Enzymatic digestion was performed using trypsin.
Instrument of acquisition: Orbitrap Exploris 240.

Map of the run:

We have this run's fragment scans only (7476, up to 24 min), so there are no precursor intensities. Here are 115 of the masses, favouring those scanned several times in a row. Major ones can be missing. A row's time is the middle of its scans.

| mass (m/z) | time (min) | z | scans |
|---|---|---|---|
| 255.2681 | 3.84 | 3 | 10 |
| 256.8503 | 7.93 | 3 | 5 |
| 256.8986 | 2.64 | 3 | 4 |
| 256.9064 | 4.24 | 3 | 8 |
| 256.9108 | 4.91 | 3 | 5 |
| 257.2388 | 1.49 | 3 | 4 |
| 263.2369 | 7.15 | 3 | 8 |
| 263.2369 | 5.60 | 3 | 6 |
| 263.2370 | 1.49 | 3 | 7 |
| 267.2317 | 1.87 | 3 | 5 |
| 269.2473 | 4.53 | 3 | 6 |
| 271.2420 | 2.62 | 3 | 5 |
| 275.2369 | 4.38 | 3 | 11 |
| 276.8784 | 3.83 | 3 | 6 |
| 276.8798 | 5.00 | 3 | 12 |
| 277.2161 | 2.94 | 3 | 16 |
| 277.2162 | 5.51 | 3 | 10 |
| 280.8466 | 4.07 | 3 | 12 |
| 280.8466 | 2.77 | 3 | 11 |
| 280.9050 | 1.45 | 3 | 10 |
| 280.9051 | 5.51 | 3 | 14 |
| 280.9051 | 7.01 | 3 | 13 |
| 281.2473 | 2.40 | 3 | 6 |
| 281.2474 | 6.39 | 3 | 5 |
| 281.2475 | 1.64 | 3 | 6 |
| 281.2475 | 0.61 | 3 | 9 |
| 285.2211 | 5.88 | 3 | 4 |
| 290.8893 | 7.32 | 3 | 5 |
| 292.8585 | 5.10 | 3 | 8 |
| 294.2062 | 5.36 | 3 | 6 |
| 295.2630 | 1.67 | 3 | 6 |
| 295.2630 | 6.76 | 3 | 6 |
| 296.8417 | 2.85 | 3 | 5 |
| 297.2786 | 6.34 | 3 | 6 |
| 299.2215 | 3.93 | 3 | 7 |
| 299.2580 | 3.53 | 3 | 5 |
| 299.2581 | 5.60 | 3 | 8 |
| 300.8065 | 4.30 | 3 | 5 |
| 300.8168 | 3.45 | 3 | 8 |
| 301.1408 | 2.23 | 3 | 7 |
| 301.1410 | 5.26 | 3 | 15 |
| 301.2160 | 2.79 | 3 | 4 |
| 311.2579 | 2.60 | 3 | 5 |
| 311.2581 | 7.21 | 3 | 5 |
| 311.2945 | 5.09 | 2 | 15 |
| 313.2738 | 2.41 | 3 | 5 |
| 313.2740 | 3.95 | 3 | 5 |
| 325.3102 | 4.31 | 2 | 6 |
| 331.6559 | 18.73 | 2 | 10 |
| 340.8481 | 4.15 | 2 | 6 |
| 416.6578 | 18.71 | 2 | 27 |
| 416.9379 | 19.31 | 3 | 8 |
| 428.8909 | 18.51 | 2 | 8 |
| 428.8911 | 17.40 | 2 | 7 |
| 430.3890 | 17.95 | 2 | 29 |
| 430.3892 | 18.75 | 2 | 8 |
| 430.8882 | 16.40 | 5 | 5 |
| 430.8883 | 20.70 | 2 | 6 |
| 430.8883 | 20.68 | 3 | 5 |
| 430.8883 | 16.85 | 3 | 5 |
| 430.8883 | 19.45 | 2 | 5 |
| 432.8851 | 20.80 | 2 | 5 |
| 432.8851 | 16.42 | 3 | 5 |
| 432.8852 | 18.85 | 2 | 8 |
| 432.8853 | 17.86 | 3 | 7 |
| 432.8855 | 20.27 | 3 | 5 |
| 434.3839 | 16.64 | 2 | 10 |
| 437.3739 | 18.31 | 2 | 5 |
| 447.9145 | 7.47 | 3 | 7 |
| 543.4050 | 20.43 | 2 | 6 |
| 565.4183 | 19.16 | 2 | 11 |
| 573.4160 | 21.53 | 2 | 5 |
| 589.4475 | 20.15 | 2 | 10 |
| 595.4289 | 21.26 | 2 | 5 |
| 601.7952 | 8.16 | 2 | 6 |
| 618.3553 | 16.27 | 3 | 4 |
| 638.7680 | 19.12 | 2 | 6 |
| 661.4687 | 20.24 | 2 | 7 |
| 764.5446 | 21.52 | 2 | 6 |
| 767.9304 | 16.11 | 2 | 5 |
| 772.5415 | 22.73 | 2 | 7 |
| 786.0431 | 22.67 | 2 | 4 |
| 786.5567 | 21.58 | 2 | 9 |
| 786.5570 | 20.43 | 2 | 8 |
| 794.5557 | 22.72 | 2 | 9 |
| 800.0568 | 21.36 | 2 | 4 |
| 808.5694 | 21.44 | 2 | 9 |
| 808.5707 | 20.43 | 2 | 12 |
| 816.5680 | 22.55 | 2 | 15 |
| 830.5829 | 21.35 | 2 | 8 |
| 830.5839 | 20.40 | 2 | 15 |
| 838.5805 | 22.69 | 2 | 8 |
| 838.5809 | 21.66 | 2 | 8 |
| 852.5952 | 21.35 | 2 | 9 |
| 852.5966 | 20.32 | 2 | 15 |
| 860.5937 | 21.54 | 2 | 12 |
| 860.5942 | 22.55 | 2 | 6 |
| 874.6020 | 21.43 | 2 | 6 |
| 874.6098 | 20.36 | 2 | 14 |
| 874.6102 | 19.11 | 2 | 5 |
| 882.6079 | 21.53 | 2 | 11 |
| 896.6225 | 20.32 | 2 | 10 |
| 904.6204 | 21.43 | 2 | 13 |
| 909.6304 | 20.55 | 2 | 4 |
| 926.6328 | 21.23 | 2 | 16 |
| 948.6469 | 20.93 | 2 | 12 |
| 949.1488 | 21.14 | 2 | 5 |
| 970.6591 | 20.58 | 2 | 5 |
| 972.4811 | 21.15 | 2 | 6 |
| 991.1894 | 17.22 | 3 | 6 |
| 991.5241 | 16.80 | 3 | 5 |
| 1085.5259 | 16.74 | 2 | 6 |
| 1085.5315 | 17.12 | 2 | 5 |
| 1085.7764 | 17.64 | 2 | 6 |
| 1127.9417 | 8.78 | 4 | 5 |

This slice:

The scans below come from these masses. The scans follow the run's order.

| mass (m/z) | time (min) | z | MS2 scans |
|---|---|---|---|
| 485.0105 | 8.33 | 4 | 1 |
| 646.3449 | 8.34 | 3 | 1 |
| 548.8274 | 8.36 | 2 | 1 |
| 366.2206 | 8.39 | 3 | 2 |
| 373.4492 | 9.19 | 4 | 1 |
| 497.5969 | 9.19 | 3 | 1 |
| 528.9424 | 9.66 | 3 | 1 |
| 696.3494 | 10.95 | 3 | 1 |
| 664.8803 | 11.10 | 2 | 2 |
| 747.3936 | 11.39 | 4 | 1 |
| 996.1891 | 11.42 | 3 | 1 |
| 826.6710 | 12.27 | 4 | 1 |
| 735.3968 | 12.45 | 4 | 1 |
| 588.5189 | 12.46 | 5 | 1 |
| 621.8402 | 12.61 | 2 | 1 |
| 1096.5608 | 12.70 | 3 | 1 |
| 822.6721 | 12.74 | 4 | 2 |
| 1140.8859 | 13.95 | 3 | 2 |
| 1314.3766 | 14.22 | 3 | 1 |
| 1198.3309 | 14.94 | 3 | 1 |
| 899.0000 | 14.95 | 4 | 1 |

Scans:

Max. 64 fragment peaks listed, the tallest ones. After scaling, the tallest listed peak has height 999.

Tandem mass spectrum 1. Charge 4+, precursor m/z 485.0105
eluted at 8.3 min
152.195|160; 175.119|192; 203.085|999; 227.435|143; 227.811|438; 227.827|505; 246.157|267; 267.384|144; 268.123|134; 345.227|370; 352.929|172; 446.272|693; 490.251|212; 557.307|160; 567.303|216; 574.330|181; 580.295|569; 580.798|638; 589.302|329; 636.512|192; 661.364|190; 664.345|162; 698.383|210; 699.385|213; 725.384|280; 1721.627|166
Candidate sequences:
* IAERLDHSGPTVSQTVAR [0.99]
What each peak is: 175.12 = y1; 246.16 = y2; 345.23 = y3; 446.27 = y4; 574.33 = y5; 661.36 = y6; 698.38 = b6; 490.25 = b9^2; 589.30 = b11^2; 557.31 = y5-NH3; 580.30 = b11-H2O^2; 580.80 = b11-H2O^2 isotope

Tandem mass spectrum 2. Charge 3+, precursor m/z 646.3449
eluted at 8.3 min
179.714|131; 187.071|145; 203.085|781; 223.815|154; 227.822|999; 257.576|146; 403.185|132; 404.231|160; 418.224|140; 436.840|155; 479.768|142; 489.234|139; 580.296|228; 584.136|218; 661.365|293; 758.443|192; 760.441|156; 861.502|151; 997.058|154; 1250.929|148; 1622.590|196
Candidate sequences:
* IAERLDHSGPTVSQTVAR [0.60]
* none of these [0.40]
What each peak is: 661.37 = y6; 760.44 = y7; 479.77 = y9^2; 418.22 = b7^2; 580.30 = b11-H2O^2

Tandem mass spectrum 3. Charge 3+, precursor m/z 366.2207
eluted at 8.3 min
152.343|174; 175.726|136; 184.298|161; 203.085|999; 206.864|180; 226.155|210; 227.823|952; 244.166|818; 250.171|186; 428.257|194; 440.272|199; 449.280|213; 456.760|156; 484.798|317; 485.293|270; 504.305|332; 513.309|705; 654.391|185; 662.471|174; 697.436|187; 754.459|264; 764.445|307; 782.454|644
Candidate sequences:
* AGATVRLPSPK [0.50]
* AGATVRIPSPK [0.50]
What each peak is (first sequence): 244.17 = y2; 697.44 = y6; 449.28 = y8^2; 484.80 = y9^2; 513.31 = y10^2; 226.16 = y2-H2O; 440.27 = y8-H2O^2; 504.31 = y10-H2O^2

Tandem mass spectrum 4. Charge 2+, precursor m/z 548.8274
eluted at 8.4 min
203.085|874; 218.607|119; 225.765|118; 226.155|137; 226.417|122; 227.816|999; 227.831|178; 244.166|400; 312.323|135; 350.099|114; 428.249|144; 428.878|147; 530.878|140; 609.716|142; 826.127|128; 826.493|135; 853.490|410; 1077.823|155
Candidate sequences:
* AGATVRLPSPK [0.30]
* AGATVRIPSPK [0.30]
* none of these [0.40]
What each peak is (first sequence): 244.17 = y2; 428.25 = y4; 853.49 = b9; 226.16 = y2-H2O

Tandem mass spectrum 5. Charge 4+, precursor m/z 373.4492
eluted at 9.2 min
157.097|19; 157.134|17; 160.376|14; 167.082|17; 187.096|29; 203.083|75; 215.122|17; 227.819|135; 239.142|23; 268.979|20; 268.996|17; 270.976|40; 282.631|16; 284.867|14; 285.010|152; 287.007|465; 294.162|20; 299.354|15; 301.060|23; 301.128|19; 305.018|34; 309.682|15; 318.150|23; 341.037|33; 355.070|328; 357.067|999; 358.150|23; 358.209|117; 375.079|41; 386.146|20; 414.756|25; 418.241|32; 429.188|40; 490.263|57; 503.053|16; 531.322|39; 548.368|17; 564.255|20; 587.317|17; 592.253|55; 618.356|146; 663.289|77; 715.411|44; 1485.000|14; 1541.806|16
Candidate sequences:
* AYHGYAIPSIDRK [0.50]
* AYHGYAIPSLDRK [0.50]
What each peak is (first sequence): 418.24 = y3; 531.32 = y4; 618.36 = y5; 309.68 = y5^2; 715.41 = y6; 358.21 = y6^2; 239.14 = y6^3; 429.19 = b4; 592.25 = b5; 663.29 = b6; 564.26 = a5

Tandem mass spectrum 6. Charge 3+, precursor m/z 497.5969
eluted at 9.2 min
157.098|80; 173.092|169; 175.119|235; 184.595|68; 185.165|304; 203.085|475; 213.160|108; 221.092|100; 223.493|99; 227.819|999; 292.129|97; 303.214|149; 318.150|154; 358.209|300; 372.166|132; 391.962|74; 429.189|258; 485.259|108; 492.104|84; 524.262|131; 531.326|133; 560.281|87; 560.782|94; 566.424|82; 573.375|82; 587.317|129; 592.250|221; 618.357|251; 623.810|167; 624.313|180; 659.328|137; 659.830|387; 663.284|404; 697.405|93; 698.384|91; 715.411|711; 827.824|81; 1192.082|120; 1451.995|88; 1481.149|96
Candidate sequences:
* AYHGYAIPSIDRK [0.50]
* AYHGYAIPSLDRK [0.50]
What each peak is (first sequence): 303.21 = y2; 531.33 = y4; 618.36 = y5; 715.41 = y6; 358.21 = y6^2; 372.17 = b3; 429.19 = b4; 592.25 = b5; 663.28 = b6; 697.41 = y6-H2O; 698.38 = y6-NH3; 292.13 = internal GYA

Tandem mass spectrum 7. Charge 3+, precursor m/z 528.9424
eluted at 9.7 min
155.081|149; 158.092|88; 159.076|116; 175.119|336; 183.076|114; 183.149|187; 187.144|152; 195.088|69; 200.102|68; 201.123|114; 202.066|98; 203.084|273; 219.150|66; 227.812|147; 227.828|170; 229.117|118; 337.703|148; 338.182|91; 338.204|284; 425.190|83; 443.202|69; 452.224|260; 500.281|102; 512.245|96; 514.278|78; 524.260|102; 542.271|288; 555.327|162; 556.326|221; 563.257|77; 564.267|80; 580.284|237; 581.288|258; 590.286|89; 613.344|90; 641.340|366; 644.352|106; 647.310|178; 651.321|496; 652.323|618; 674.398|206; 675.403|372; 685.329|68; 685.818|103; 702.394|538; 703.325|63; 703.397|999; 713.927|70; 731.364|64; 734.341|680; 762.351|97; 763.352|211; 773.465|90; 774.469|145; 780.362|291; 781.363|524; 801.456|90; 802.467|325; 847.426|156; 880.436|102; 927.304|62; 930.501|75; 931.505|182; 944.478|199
Candidate sequences:
* HGFTVVPISGGQTER [0.99]
What each peak is: 175.12 = y1; 590.29 = y5; 647.31 = y6; 734.34 = y7; 847.43 = y8; 944.48 = y9; 195.09 = b2; 443.20 = b4; 542.27 = b5; 641.34 = b6; 158.09 = y1-NH3; 425.19 = b4-H2O; 524.26 = b5-H2O; 514.28 = a5; 613.34 = a6
Probable co-eluting peptide: VIRDAFVEAQNYR [z=3] - 338.18 = y2; 452.22 = y3; 555.33 = b5; 580.28 = y4; 651.32 = y5; 702.39 = b6; 780.36 = y6; 801.46 = b7; 930.50 = b8

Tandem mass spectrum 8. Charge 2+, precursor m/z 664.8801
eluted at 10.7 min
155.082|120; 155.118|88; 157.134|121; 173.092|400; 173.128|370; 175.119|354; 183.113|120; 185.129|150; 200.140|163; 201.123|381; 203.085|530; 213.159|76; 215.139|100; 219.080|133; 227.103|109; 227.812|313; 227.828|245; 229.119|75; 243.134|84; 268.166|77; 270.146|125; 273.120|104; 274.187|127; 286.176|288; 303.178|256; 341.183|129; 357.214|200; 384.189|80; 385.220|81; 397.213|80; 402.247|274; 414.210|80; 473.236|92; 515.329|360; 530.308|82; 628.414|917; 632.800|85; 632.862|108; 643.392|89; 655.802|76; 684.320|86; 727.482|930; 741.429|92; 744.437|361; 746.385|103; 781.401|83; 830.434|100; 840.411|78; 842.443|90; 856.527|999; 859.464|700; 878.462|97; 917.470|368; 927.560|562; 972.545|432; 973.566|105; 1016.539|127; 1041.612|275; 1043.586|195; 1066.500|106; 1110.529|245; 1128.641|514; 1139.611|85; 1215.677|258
Candidate sequences:
* LSSNAEVLIVGAR [0.99]
What each peak is: 175.12 = y1; 303.18 = y3; 402.25 = y4; 515.33 = y5; 628.41 = y6; 727.48 = y7; 856.53 = y8; 927.56 = y9; 1041.61 = y10; 1128.64 = y11; 1215.68 = y12; 201.12 = b2; 473.24 = b5; 385.22 = y4-NH3; 183.11 = b2-H2O; 270.15 = b3-H2O; 384.19 = b4-H2O; 684.32 = b7-NH3; 173.13 = a2; 213.16 = internal VL; 229.12 = internal EV; 273.12 = internal SNA

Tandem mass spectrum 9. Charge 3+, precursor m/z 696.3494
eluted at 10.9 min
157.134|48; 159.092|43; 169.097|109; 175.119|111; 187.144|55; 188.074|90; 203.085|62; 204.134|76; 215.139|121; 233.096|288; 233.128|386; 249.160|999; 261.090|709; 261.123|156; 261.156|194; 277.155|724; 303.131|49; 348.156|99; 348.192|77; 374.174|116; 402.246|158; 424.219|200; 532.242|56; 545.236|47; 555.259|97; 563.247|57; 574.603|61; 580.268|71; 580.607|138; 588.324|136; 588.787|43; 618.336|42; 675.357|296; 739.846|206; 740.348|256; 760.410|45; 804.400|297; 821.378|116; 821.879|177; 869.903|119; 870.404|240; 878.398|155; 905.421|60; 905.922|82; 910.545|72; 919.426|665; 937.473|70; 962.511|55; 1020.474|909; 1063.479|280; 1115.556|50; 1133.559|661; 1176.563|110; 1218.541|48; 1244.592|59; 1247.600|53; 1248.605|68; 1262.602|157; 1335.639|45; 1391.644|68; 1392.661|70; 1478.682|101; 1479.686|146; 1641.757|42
Candidate sequences:
* TGLSMGEHQAITTAAWGISR [0.60]
* none of these [0.40]
What each peak is: 175.12 = y1; 618.34 = y5; 760.41 = y7; 962.51 = y9; 159.09 = Imm-W
Probable co-eluting peptide: YLAPYSGSAIGQHWMYGGK [z=3] - 204.13 = y2; 261.16 = y3; 277.16 = b2; 348.19 = b3; 424.22 = y4; 555.26 = y5; 878.40 = y7; 1063.48 = y9; 1176.56 = y10; 1247.60 = y11; 1391.64 = y13; 1478.68 = y14; 1641.76 = y15

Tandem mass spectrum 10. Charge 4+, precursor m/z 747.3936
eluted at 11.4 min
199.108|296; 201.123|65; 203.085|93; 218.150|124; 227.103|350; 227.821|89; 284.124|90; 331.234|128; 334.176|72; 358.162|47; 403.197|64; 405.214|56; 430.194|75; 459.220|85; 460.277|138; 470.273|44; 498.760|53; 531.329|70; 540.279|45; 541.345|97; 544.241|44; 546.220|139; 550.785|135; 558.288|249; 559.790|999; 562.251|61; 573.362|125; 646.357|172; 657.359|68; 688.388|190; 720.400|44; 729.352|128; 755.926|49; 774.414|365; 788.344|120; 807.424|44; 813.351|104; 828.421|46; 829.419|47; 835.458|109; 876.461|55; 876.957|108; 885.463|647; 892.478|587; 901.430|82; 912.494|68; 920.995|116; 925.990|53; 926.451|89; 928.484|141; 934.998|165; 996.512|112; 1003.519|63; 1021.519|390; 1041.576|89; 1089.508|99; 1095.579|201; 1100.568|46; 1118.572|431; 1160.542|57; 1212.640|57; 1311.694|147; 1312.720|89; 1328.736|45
Candidate sequences:
* VGVKFDQPGLGNVKAGSDVPEGFDIEIAK [0.99]
What each peak is: 218.15 = y2; 331.23 = y3; 460.28 = y4; 573.36 = y5; 688.39 = y6; 835.46 = y7; 892.48 = y8; 1021.52 = y9; 1118.57 = y10; 559.79 = y10^2; 531.33 = b5; 646.36 = b6; 774.41 = b7; 928.48 = b9; 1041.58 = b10; 1212.64 = b12; 1311.69 = b13; 720.40 = b14^2; 755.93 = b15^2; 885.46 = b18^2; 935.00 = b19^2; 201.12 = y2-NH3; 1003.52 = y9-H2O; 1100.57 = y10-H2O; 550.79 = y10-H2O^2; 829.42 = y16-H2O^2; 876.46 = b18-H2O^2; 876.96 = b18-NH3^2; 925.99 = b19-H2O^2; 199.11 = internal PE-CO; 227.10 = internal PE; 284.12 = internal PEG; 358.16 = internal DIE; 546.22 = internal PEGFD

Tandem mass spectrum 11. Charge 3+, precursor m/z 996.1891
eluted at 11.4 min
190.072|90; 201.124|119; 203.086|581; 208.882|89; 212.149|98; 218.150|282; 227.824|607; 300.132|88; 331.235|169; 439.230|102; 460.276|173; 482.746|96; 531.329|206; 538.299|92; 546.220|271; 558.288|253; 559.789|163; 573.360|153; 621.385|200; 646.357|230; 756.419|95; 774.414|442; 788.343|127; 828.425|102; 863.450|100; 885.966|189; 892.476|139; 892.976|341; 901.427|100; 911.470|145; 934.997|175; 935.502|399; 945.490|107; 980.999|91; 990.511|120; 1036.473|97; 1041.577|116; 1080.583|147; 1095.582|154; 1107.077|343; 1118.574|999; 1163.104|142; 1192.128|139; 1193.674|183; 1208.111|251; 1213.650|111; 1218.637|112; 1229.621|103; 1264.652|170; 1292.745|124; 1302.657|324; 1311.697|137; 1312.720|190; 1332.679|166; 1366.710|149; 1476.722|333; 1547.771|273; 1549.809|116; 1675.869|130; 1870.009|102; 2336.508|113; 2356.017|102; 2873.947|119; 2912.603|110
The same neutral mass as scan 10, in a different charge state and at about the same time. Shared peaks include scan 10's b19^2, y2, y3, y4, y5, y8, y10 and y10^2.
Candidate sequences:
* VGVKFDQPGLGNVKAGSDVPEGFDIEIAK [0.99]
What each peak is: 218.15 = y2; 331.24 = y3; 460.28 = y4; 573.36 = y5; 892.48 = y8; 1118.57 = y10; 559.79 = y10^2; 1332.68 = y12; 1476.72 = y14; 1547.77 = y15; 1107.08 = y22^2; 531.33 = b5; 646.36 = b6; 774.41 = b7; 1041.58 = b10; 1311.70 = b13; 935.00 = b19^2; 201.12 = y2-NH3; 911.47 = b9-NH3; 1080.58 = b11-H2O; 990.51 = precursor-NH3^3; 439.23 = internal PGLGN; 538.30 = internal PGLGNV; 546.22 = internal PEGFD

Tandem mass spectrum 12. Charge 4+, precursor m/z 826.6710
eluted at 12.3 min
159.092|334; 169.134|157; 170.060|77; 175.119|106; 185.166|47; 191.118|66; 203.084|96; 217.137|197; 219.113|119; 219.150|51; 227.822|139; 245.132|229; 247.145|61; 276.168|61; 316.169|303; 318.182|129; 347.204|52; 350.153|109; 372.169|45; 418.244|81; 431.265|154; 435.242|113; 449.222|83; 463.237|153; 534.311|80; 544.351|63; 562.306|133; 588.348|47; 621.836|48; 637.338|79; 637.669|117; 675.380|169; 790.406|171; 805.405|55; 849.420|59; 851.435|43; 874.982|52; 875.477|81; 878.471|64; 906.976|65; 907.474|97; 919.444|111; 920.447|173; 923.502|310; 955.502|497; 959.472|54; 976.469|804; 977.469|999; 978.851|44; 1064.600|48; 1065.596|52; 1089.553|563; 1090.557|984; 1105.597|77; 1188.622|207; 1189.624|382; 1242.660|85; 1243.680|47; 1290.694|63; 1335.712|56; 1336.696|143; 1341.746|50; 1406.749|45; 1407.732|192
Candidate sequences:
* WGQTAFDDFKVVPPGM(+15.99)GIVHQVNIEYLAR [0.85]
* none of these [0.15]
What each peak is: 175.12 = y1; 878.47 = y7; 1105.60 = y9; 1242.66 = y10; 621.84 = y10^2; 1341.75 = y11; 906.98 = y16^2; 955.50 = y17^2; 637.34 = y17^3; 372.17 = b3; 874.98 = y16-CH4SO^2; 923.50 = y17-CH4SO^2; 1407.73 = y25-NH3^2; 159.09 = Imm-W; 637.67 = y17^3 isotope; 875.48 = y16-CH4SO^2 isotope; 907.47 = y16^2 isotope

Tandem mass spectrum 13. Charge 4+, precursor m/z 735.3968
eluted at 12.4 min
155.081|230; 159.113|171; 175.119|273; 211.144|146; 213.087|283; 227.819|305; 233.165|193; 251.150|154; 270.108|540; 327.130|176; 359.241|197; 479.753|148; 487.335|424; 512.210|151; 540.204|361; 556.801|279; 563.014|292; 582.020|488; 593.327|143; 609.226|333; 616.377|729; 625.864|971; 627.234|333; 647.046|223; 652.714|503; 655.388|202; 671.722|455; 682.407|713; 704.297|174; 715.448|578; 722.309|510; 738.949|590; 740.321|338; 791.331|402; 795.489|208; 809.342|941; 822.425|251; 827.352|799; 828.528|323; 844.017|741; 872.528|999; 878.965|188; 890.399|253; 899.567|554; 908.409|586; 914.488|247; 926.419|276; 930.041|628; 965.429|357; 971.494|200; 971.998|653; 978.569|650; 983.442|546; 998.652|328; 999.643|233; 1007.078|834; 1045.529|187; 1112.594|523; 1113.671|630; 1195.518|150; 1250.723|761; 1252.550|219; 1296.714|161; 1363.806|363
Candidate sequences:
* ESDAHSLSVGPDGPLLLHDVALVEKIAR [0.50]
* ESDAHSLSVGPDGPLLLHDVALVEKLAR [0.50]
What each peak is (first sequence): 175.12 = y1; 359.24 = y3; 487.34 = y4; 616.38 = y5; 715.45 = y6; 828.53 = y7; 899.57 = y8; 1113.67 = y10; 1250.72 = y11; 625.86 = y11^2; 1363.81 = y12; 682.41 = y12^2; 738.95 = y13^2; 795.49 = y14^2; 844.02 = y15^2; 563.01 = y15^3; 872.53 = y16^2; 582.02 = y16^3; 930.04 = y17^2; 978.57 = y18^2; 652.71 = y18^3; 1007.08 = y19^2; 671.72 = y19^3; 540.20 = b5; 627.23 = b6; 740.32 = b7; 827.35 = b8; 926.42 = b9; 983.44 = b10; 1195.52 = b12; 1252.55 = b13; 609.23 = b6-H2O; 722.31 = b7-H2O; 809.34 = b8-H2O; 908.41 = b9-H2O; 965.43 = b10-H2O; 512.21 = a5; 155.08 = internal GP; 211.14 = internal PL; 213.09 = internal PD; 251.15 = internal LH; 270.11 = internal GPD; 327.13 = internal GPDG; 593.33 = internal PDGPLL

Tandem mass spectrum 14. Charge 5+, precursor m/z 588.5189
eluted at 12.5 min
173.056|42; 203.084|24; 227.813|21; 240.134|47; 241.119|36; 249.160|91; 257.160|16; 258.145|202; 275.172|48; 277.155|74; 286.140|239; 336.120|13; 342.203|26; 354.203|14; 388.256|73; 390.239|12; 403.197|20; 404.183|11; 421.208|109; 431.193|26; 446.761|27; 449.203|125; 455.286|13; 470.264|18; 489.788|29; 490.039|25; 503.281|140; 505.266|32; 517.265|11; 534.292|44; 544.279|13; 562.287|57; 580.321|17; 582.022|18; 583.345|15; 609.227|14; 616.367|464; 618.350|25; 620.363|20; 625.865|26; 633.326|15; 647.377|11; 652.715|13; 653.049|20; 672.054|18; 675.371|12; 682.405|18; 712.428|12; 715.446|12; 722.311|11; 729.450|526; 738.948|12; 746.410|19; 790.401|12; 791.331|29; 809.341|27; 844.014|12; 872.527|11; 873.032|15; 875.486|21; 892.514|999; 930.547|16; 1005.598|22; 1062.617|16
Candidate sequences:
* ESDAHSLSVGPDGPLLLHDVALVEKIAR [0.45]
* ESDAHSLSVGPDGPLLLHDVALVEKLAR [0.45]
What each peak is (first sequence): 715.45 = y6; 625.87 = y11^2; 682.41 = y12^2; 738.95 = y13^2; 844.01 = y15^2; 872.53 = y16^2; 582.02 = y16^3; 620.36 = y17^3; 652.72 = y18^3; 609.23 = b6-H2O; 722.31 = b7-H2O; 809.34 = b8-H2O; 653.05 = y18^3 isotope; 873.03 = y16^2 isotope

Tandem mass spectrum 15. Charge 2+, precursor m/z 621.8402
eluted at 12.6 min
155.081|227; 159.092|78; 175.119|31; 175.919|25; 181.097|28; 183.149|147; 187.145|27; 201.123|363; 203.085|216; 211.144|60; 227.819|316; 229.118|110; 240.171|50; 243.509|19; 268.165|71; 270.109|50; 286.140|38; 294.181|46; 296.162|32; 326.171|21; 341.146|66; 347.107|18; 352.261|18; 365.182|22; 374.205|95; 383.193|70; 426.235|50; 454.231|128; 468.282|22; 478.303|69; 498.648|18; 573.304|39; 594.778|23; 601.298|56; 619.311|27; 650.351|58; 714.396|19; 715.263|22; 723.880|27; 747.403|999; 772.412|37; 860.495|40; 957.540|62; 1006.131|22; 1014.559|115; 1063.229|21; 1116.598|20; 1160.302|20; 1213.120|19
Candidate sequences:
* DLGPLPGDALFK [0.99]
What each peak is: 294.18 = y2; 478.30 = y4; 747.40 = y7; 374.21 = y7^2; 860.50 = y8; 957.54 = y9; 1014.56 = y10; 229.12 = b2; 286.14 = b3; 383.19 = b4; 650.35 = b7; 365.18 = b4-H2O; 201.12 = a2; 155.08 = internal GP; 183.15 = internal PL-CO; 211.14 = internal PL; 268.17 = internal LGP; 270.11 = internal PGD; 341.15 = internal PGDA; 454.23 = internal PGDAL; 601.30 = internal PGDALF

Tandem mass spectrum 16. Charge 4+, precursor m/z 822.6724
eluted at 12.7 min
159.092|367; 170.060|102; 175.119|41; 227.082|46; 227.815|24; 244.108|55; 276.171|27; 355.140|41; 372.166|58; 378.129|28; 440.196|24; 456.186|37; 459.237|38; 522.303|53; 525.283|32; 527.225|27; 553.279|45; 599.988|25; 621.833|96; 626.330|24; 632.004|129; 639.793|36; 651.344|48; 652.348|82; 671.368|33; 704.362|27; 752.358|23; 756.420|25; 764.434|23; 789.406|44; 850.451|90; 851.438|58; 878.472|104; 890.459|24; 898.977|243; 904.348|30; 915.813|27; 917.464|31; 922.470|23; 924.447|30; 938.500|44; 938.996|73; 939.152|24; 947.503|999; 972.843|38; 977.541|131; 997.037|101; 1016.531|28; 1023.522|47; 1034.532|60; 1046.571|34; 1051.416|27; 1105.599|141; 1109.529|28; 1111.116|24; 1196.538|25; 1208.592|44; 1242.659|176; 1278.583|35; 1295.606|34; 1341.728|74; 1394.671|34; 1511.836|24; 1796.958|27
Compared with scan 12, the neutral mass is about 15.99 Da lighter. Recurring here: that scan's b3, y1, y7, y9, y10, y10^2 and y11. Shifted by that mass, divided by the ion's charge: scan 12's y16^2 to 898.98, y17^2 to 947.50, y17^3 to 632.00.
Candidate sequences:
* WGQTAFDDFKVVPPGMGIVHQVNIEYLAR [0.99]
What each peak is: 175.12 = y1; 522.30 = y4; 651.34 = y5; 764.43 = y6; 878.47 = y7; 977.54 = y8; 1105.60 = y9; 1242.66 = y10; 621.83 = y10^2; 1341.73 = y11; 671.37 = y11^2; 1511.84 = y13; 756.42 = y13^2; 850.45 = y15^2; 1796.96 = y16; 898.98 = y16^2; 947.50 = y17^2; 632.00 = y17^3; 997.04 = y18^2; 1046.57 = y19^2; 939.15 = y25^3; 972.84 = y26^3; 1034.53 = y28^3; 244.11 = b2; 372.17 = b3; 1196.54 = b10; 1295.61 = b11; 1394.67 = b12; 890.46 = y16-NH3^2; 938.50 = y17-H2O^2; 939.00 = y17-NH3^2; 355.14 = b3-NH3; 456.19 = b4-NH3; 527.23 = b5-NH3; 904.35 = b8-NH3; 1051.42 = b9-NH3; 1278.58 = b11-NH3; 639.79 = b11-NH3^2; 276.17 = internal FK; 378.13 = internal FDD; 440.20 = internal PPGMG; 553.28 = internal PPGMGI; 159.09 = Imm-W

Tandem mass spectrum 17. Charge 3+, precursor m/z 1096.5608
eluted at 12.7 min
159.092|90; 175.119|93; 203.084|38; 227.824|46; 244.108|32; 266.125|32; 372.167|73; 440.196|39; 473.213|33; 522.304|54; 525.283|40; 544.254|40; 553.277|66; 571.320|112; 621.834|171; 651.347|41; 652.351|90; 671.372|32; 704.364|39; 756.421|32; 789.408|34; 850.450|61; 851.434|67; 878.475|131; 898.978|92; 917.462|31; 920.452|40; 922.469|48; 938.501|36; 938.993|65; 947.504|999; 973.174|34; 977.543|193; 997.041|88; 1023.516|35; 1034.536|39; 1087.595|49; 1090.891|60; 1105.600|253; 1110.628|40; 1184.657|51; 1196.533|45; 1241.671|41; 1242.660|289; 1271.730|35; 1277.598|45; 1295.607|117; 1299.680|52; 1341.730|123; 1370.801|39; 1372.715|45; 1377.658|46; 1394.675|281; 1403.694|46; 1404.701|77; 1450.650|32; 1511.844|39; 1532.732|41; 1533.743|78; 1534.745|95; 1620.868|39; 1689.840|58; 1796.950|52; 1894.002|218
The same neutral mass as scan 16, in a different charge state and at about the same time. Shared peaks include that scan's y13, y13^2, y15^2, y16, y16^2, y17^2, y18^2 and y28^3.
Candidate sequences:
* WGQTAFDDFKVVPPGMGIVHQVNIEYLAR [0.99]
What each peak is: 175.12 = y1; 522.30 = y4; 651.35 = y5; 878.48 = y7; 977.54 = y8; 1105.60 = y9; 1242.66 = y10; 621.83 = y10^2; 1341.73 = y11; 671.37 = y11^2; 1511.84 = y13; 756.42 = y13^2; 850.45 = y15^2; 1796.95 = y16; 898.98 = y16^2; 1894.00 = y17; 947.50 = y17^2; 997.04 = y18^2; 1110.63 = y20^2; 1241.67 = y22^2; 1372.72 = y24^2; 1034.54 = y28^3; 244.11 = b2; 372.17 = b3; 473.21 = b4; 544.25 = b5; 1196.53 = b10; 1295.61 = b11; 1394.68 = b12; 1023.52 = b19^2; 1087.60 = y9-H2O; 938.50 = y17-H2O^2; 938.99 = y17-NH3^2; 1277.60 = b11-H2O; 1377.66 = b12-NH3; 1090.89 = precursor-NH3^3; 266.13 = internal HQ; 440.20 = internal PPGMG; 553.28 = internal PPGMGI; 159.09 = Imm-W

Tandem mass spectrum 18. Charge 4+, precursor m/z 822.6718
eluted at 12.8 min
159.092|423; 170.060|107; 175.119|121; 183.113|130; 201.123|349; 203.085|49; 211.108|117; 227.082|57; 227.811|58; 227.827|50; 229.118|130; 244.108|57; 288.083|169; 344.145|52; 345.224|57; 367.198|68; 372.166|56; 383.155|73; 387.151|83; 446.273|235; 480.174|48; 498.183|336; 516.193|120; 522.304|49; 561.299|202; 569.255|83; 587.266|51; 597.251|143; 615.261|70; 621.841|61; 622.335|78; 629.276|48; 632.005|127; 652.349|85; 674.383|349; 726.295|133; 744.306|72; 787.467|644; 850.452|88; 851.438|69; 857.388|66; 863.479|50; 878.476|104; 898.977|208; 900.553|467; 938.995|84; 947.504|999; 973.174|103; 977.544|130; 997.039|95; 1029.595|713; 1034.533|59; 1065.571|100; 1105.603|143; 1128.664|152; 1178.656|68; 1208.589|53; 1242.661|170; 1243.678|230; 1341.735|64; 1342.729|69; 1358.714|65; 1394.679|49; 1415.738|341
The same precursor as scan 16 and at about the same time. Recurring here: that scan's y10, y11, y15^2, y16^2, y17^2, y17^3, y18^2 and y28^3.
Candidate sequences:
* WGQTAFDDFKVVPPGMGIVHQVNIEYLAR [0.99]
What each peak is: 175.12 = y1; 522.30 = y4; 878.48 = y7; 977.54 = y8; 1105.60 = y9; 1242.66 = y10; 1341.74 = y11; 850.45 = y15^2; 898.98 = y16^2; 947.50 = y17^2; 632.01 = y17^3; 997.04 = y18^2; 1034.53 = y28^3; 244.11 = b2; 372.17 = b3; 1394.68 = b12; 939.00 = y17-NH3^2; 159.09 = Imm-W; 1342.73 = y11 isotope

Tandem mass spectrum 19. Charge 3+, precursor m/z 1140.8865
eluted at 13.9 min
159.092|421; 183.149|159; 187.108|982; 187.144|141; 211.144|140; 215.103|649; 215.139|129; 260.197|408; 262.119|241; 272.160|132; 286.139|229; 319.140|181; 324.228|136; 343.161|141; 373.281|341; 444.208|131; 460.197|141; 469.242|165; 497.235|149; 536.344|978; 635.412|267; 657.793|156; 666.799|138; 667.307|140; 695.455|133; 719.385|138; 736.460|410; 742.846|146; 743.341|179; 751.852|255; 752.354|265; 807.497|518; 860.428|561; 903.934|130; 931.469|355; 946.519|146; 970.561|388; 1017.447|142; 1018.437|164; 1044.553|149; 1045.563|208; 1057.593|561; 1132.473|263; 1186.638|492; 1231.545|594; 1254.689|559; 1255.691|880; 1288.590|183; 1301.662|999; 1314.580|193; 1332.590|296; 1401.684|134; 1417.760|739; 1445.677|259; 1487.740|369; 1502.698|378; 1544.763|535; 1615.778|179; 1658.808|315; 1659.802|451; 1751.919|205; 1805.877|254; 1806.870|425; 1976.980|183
Candidate sequences:
* DVAGTEDSDKNVTLGIFNGWDESYATVYLLK [0.99]
What each peak is: 260.20 = y2; 373.28 = y3; 187.14 = y3^2; 536.34 = y4; 635.41 = y5; 736.46 = y6; 807.50 = y7; 970.56 = y8; 1057.59 = y9; 1186.64 = y10; 1301.66 = y11; 1487.74 = y12; 1544.76 = y13; 1658.81 = y14; 1805.88 = y15; 215.10 = b2; 286.14 = b3; 343.16 = b4; 444.21 = b5; 1018.44 = b10; 1132.47 = b11; 1231.55 = b12; 1332.59 = b13; 666.80 = b13^2; 1445.68 = b14; 1502.70 = b15; 751.85 = b15^2; 1615.78 = b16; 1314.58 = b13-H2O; 657.79 = b13-H2O^2; 742.85 = b15-H2O^2; 743.34 = b15-NH3^2; 187.11 = a2; 215.14 = internal TL; 262.12 = internal FN; 272.16 = internal TLG; 319.14 = internal FNG; 159.09 = Imm-W; 752.35 = b15^2 isotope; 1659.80 = y14 isotope; 1806.87 = y15 isotope

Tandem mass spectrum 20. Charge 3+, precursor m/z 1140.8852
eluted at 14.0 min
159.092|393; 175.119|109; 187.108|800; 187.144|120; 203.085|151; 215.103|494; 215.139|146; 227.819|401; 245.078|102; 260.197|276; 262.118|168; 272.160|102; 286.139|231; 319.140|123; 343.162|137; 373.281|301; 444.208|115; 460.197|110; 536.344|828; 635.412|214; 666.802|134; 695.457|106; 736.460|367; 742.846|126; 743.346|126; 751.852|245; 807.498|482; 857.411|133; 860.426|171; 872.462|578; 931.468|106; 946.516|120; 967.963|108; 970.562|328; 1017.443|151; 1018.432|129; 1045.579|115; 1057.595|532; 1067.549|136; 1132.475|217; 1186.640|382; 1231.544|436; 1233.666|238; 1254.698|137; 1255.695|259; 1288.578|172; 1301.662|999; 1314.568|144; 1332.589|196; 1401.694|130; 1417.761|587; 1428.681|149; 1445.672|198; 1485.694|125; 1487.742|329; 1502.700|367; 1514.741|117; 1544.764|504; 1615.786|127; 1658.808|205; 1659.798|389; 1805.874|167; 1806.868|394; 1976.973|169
The same precursor as scan 19 and at about the same time. Recurring here: that scan's y8, y9, y10, y11, y12, y13, y14 and y15.
Candidate sequences:
* DVAGTEDSDKNVTLGIFNGWDESYATVYLLK [0.99]
What each peak is: 260.20 = y2; 373.28 = y3; 187.14 = y3^2; 536.34 = y4; 635.41 = y5; 736.46 = y6; 807.50 = y7; 970.56 = y8; 1057.60 = y9; 1186.64 = y10; 1301.66 = y11; 1487.74 = y12; 1544.76 = y13; 1658.81 = y14; 1805.87 = y15; 215.10 = b2; 286.14 = b3; 343.16 = b4; 444.21 = b5; 1018.43 = b10; 1132.48 = b11; 1231.54 = b12; 1332.59 = b13; 666.80 = b13^2; 1445.67 = b14; 1502.70 = b15; 751.85 = b15^2; 1615.79 = b16; 742.85 = b15-H2O^2; 743.35 = b15-NH3^2; 187.11 = a2; 215.14 = internal TL; 245.08 = internal ED; 262.12 = internal FN; 272.16 = internal TLG; 319.14 = internal FNG; 159.09 = Imm-W; 1659.80 = y14 isotope

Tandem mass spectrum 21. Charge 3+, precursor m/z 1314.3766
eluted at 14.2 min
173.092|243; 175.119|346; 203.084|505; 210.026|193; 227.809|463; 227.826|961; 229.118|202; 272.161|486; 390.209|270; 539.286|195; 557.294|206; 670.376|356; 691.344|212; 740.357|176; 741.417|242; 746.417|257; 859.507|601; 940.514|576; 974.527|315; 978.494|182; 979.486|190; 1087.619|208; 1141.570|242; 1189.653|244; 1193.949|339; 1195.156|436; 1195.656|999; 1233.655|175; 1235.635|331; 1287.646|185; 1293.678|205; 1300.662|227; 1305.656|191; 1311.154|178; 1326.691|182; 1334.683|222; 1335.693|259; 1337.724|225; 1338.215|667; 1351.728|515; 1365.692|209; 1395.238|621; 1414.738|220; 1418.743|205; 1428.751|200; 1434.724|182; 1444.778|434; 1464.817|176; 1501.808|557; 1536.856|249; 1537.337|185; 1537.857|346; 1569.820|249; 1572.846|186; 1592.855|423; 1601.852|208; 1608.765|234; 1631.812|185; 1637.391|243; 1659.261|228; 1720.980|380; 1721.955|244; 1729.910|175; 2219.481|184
Candidate sequences:
* TAVVEGLAQAIVN(+0.98)GEVPEILTDKQLYTLDLGSLVAGSR [0.95]
What each peak is: 175.12 = y1; 390.21 = y4; 746.42 = y8; 859.51 = y9; 974.53 = y10; 1087.62 = y11; 1351.73 = y13; 1464.82 = y14; 1592.86 = y15; 1720.98 = y16; 1195.16 = y22^2; 1337.72 = y25^2; 1395.24 = y26^2; 1444.78 = y27^2; 1536.86 = y29^2; 173.09 = b2; 272.16 = b3; 557.29 = b6; 670.38 = b7; 741.42 = b8; 940.51 = b10; 1334.68 = y13-NH3; 539.29 = b6-H2O; 1418.74 = b27-H2O^2; 229.12 = internal VE; 1195.66 = y22^2 isotope; 1335.69 = y13-NH3 isotope; 1338.22 = y25^2 isotope

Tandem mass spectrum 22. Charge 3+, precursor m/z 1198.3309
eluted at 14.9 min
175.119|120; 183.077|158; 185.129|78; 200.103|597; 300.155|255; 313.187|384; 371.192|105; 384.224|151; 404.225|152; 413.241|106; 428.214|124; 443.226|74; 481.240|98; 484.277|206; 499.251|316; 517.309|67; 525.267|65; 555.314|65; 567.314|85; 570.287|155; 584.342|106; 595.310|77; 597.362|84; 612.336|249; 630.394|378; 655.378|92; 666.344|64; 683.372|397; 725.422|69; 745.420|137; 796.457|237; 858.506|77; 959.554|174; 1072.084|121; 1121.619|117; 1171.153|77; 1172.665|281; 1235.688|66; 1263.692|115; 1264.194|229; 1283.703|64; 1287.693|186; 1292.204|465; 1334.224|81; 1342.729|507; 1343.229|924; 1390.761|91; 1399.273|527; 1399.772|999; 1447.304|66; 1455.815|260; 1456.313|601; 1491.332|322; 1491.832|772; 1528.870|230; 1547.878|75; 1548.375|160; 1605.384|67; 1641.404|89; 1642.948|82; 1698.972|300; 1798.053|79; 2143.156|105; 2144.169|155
Candidate sequences:
* AQLADIAILTGGQVVSEEVGLKLDNVTLDLLGTAR [0.99]
What each peak is: 175.12 = y1; 404.23 = y4; 517.31 = y5; 630.39 = y6; 745.42 = y7; 858.51 = y8; 959.55 = y9; 1172.67 = y11; 1287.69 = y12; 1528.87 = y14; 1698.97 = y16; 1798.05 = y17; 2143.16 = y20; 1072.08 = y20^2; 1121.62 = y21^2; 1171.15 = y22^2; 1263.69 = y24^2; 1292.20 = y25^2; 1342.73 = y26^2; 1399.27 = y27^2; 1455.82 = y28^2; 1491.33 = y29^2; 1547.88 = y30^2; 1605.38 = y31^2; 200.10 = b2; 313.19 = b3; 384.22 = b4; 499.25 = b5; 612.34 = b6; 683.37 = b7; 796.46 = b8; 1334.22 = y26-NH3^2; 1390.76 = y27-NH3^2; 1447.30 = y28-NH3^2; 183.08 = b2-NH3; 481.24 = b5-H2O; 595.31 = b6-NH3; 666.34 = b7-NH3; 584.34 = a6; 655.38 = a7; 185.13 = internal LA; 300.16 = internal LAD; 371.19 = internal ADIA; 413.24 = internal LADI; 428.21 = internal QLAD; 1264.19 = y24^2 isotope; 1343.23 = y26^2 isotope; 1399.77 = y27^2 isotope; 1456.31 = y28^2 isotope; 1491.83 = y29^2 isotope; 1548.38 = y30^2 isotope; 2144.17 = y20 isotope

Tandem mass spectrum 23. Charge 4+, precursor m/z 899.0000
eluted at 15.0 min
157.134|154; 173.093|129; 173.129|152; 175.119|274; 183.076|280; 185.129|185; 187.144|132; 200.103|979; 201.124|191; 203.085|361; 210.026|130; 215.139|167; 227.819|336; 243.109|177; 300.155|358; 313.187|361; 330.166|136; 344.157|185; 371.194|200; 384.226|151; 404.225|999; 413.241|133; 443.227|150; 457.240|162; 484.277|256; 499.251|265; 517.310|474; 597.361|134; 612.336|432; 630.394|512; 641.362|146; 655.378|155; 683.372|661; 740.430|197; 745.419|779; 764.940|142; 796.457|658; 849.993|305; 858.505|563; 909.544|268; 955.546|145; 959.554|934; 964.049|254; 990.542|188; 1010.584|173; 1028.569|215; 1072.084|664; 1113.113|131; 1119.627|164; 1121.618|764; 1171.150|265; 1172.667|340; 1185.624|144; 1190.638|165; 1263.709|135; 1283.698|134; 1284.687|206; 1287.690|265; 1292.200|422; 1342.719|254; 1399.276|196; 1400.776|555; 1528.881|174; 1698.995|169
Same neutral mass as scan 22, at another charge and at about the same time. The peaks in common include scan 22's y12, y14, y20^2, y21^2, y22^2, y25^2, y26^2 and y27^2.
Candidate sequences:
* AQLADIAILTGGQVVSEEVGLKLDNVTLDLLGTAR [0.99]
What each peak is: 175.12 = y1; 404.23 = y4; 517.31 = y5; 630.39 = y6; 745.42 = y7; 858.51 = y8; 959.55 = y9; 1172.67 = y11; 1287.69 = y12; 1400.78 = y13; 1528.88 = y14; 764.94 = y14^2; 849.99 = y16^2; 964.05 = y18^2; 1028.57 = y19^2; 1072.08 = y20^2; 1121.62 = y21^2; 1171.15 = y22^2; 1292.20 = y25^2; 1342.72 = y26^2; 1399.28 = y27^2; 200.10 = b2; 313.19 = b3; 384.23 = b4; 499.25 = b5; 612.34 = b6; 683.37 = b7; 796.46 = b8; 909.54 = b9; 1010.58 = b10; 1113.11 = y21-NH3^2; 1283.70 = y25-NH3^2; 183.08 = b2-NH3; 655.38 = a7; 157.13 = internal LA-CO; 173.09 = internal TA; 173.13 = internal VT-CO; 185.13 = internal LA; 187.14 = internal LT-CO; 201.12 = internal VT; 215.14 = internal LT; 243.11 = internal GGQ; 300.16 = internal LAD; 330.17 = internal TLD; 344.16 = internal TGGQ; 371.19 = internal ADIA; 413.24 = internal LADI

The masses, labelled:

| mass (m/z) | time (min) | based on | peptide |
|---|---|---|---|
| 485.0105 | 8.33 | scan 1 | IAERLDHSGPTVSQTVAR |
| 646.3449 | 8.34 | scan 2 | IAERLDHSGPTVSQTVAR (uncertain) |
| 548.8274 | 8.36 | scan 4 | AGATVRLPSPK (only a guess) |
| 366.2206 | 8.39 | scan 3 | AGATVRLPSPK (I or L uncertain) |
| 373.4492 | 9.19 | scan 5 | AYHGYAIPSIDRK (I or L uncertain) |
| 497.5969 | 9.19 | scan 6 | AYHGYAIPSIDRK (I or L uncertain) |
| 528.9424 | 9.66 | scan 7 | HGFTVVPISGGQTER |
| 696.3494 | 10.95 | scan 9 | TGLSMGEHQAITTAAWGISR (uncertain) |
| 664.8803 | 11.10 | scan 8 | LSSNAEVLIVGAR |
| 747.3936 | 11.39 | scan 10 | VGVKFDQPGLGNVKAGSDVPEGFDIEIAK |
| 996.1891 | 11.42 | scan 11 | VGVKFDQPGLGNVKAGSDVPEGFDIEIAK |
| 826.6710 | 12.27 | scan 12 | WGQTAFDDFKVVPPGM(+15.99)GIVHQVNIEYLAR |
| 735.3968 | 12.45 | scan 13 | ESDAHSLSVGPDGPLLLHDVALVEKIAR (I or L uncertain) |
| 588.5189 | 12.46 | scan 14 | ESDAHSLSVGPDGPLLLHDVALVEKIAR (I or L uncertain) |
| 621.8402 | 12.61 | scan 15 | DLGPLPGDALFK |
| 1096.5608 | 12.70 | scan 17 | WGQTAFDDFKVVPPGMGIVHQVNIEYLAR |
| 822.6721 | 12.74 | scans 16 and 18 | WGQTAFDDFKVVPPGMGIVHQVNIEYLAR |
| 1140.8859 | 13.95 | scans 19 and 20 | DVAGTEDSDKNVTLGIFNGWDESYATVYLLK |
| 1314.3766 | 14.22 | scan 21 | TAVVEGLAQAIVN(+0.98)GEVPEILTDKQLYTLDLGSLVAGSR |
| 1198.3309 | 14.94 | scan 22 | AQLADIAILTGGQVVSEEVGLKLDNVTLDLLGTAR |
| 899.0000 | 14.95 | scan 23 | AQLADIAILTGGQVVSEEVGLKLDNVTLDLLGTAR |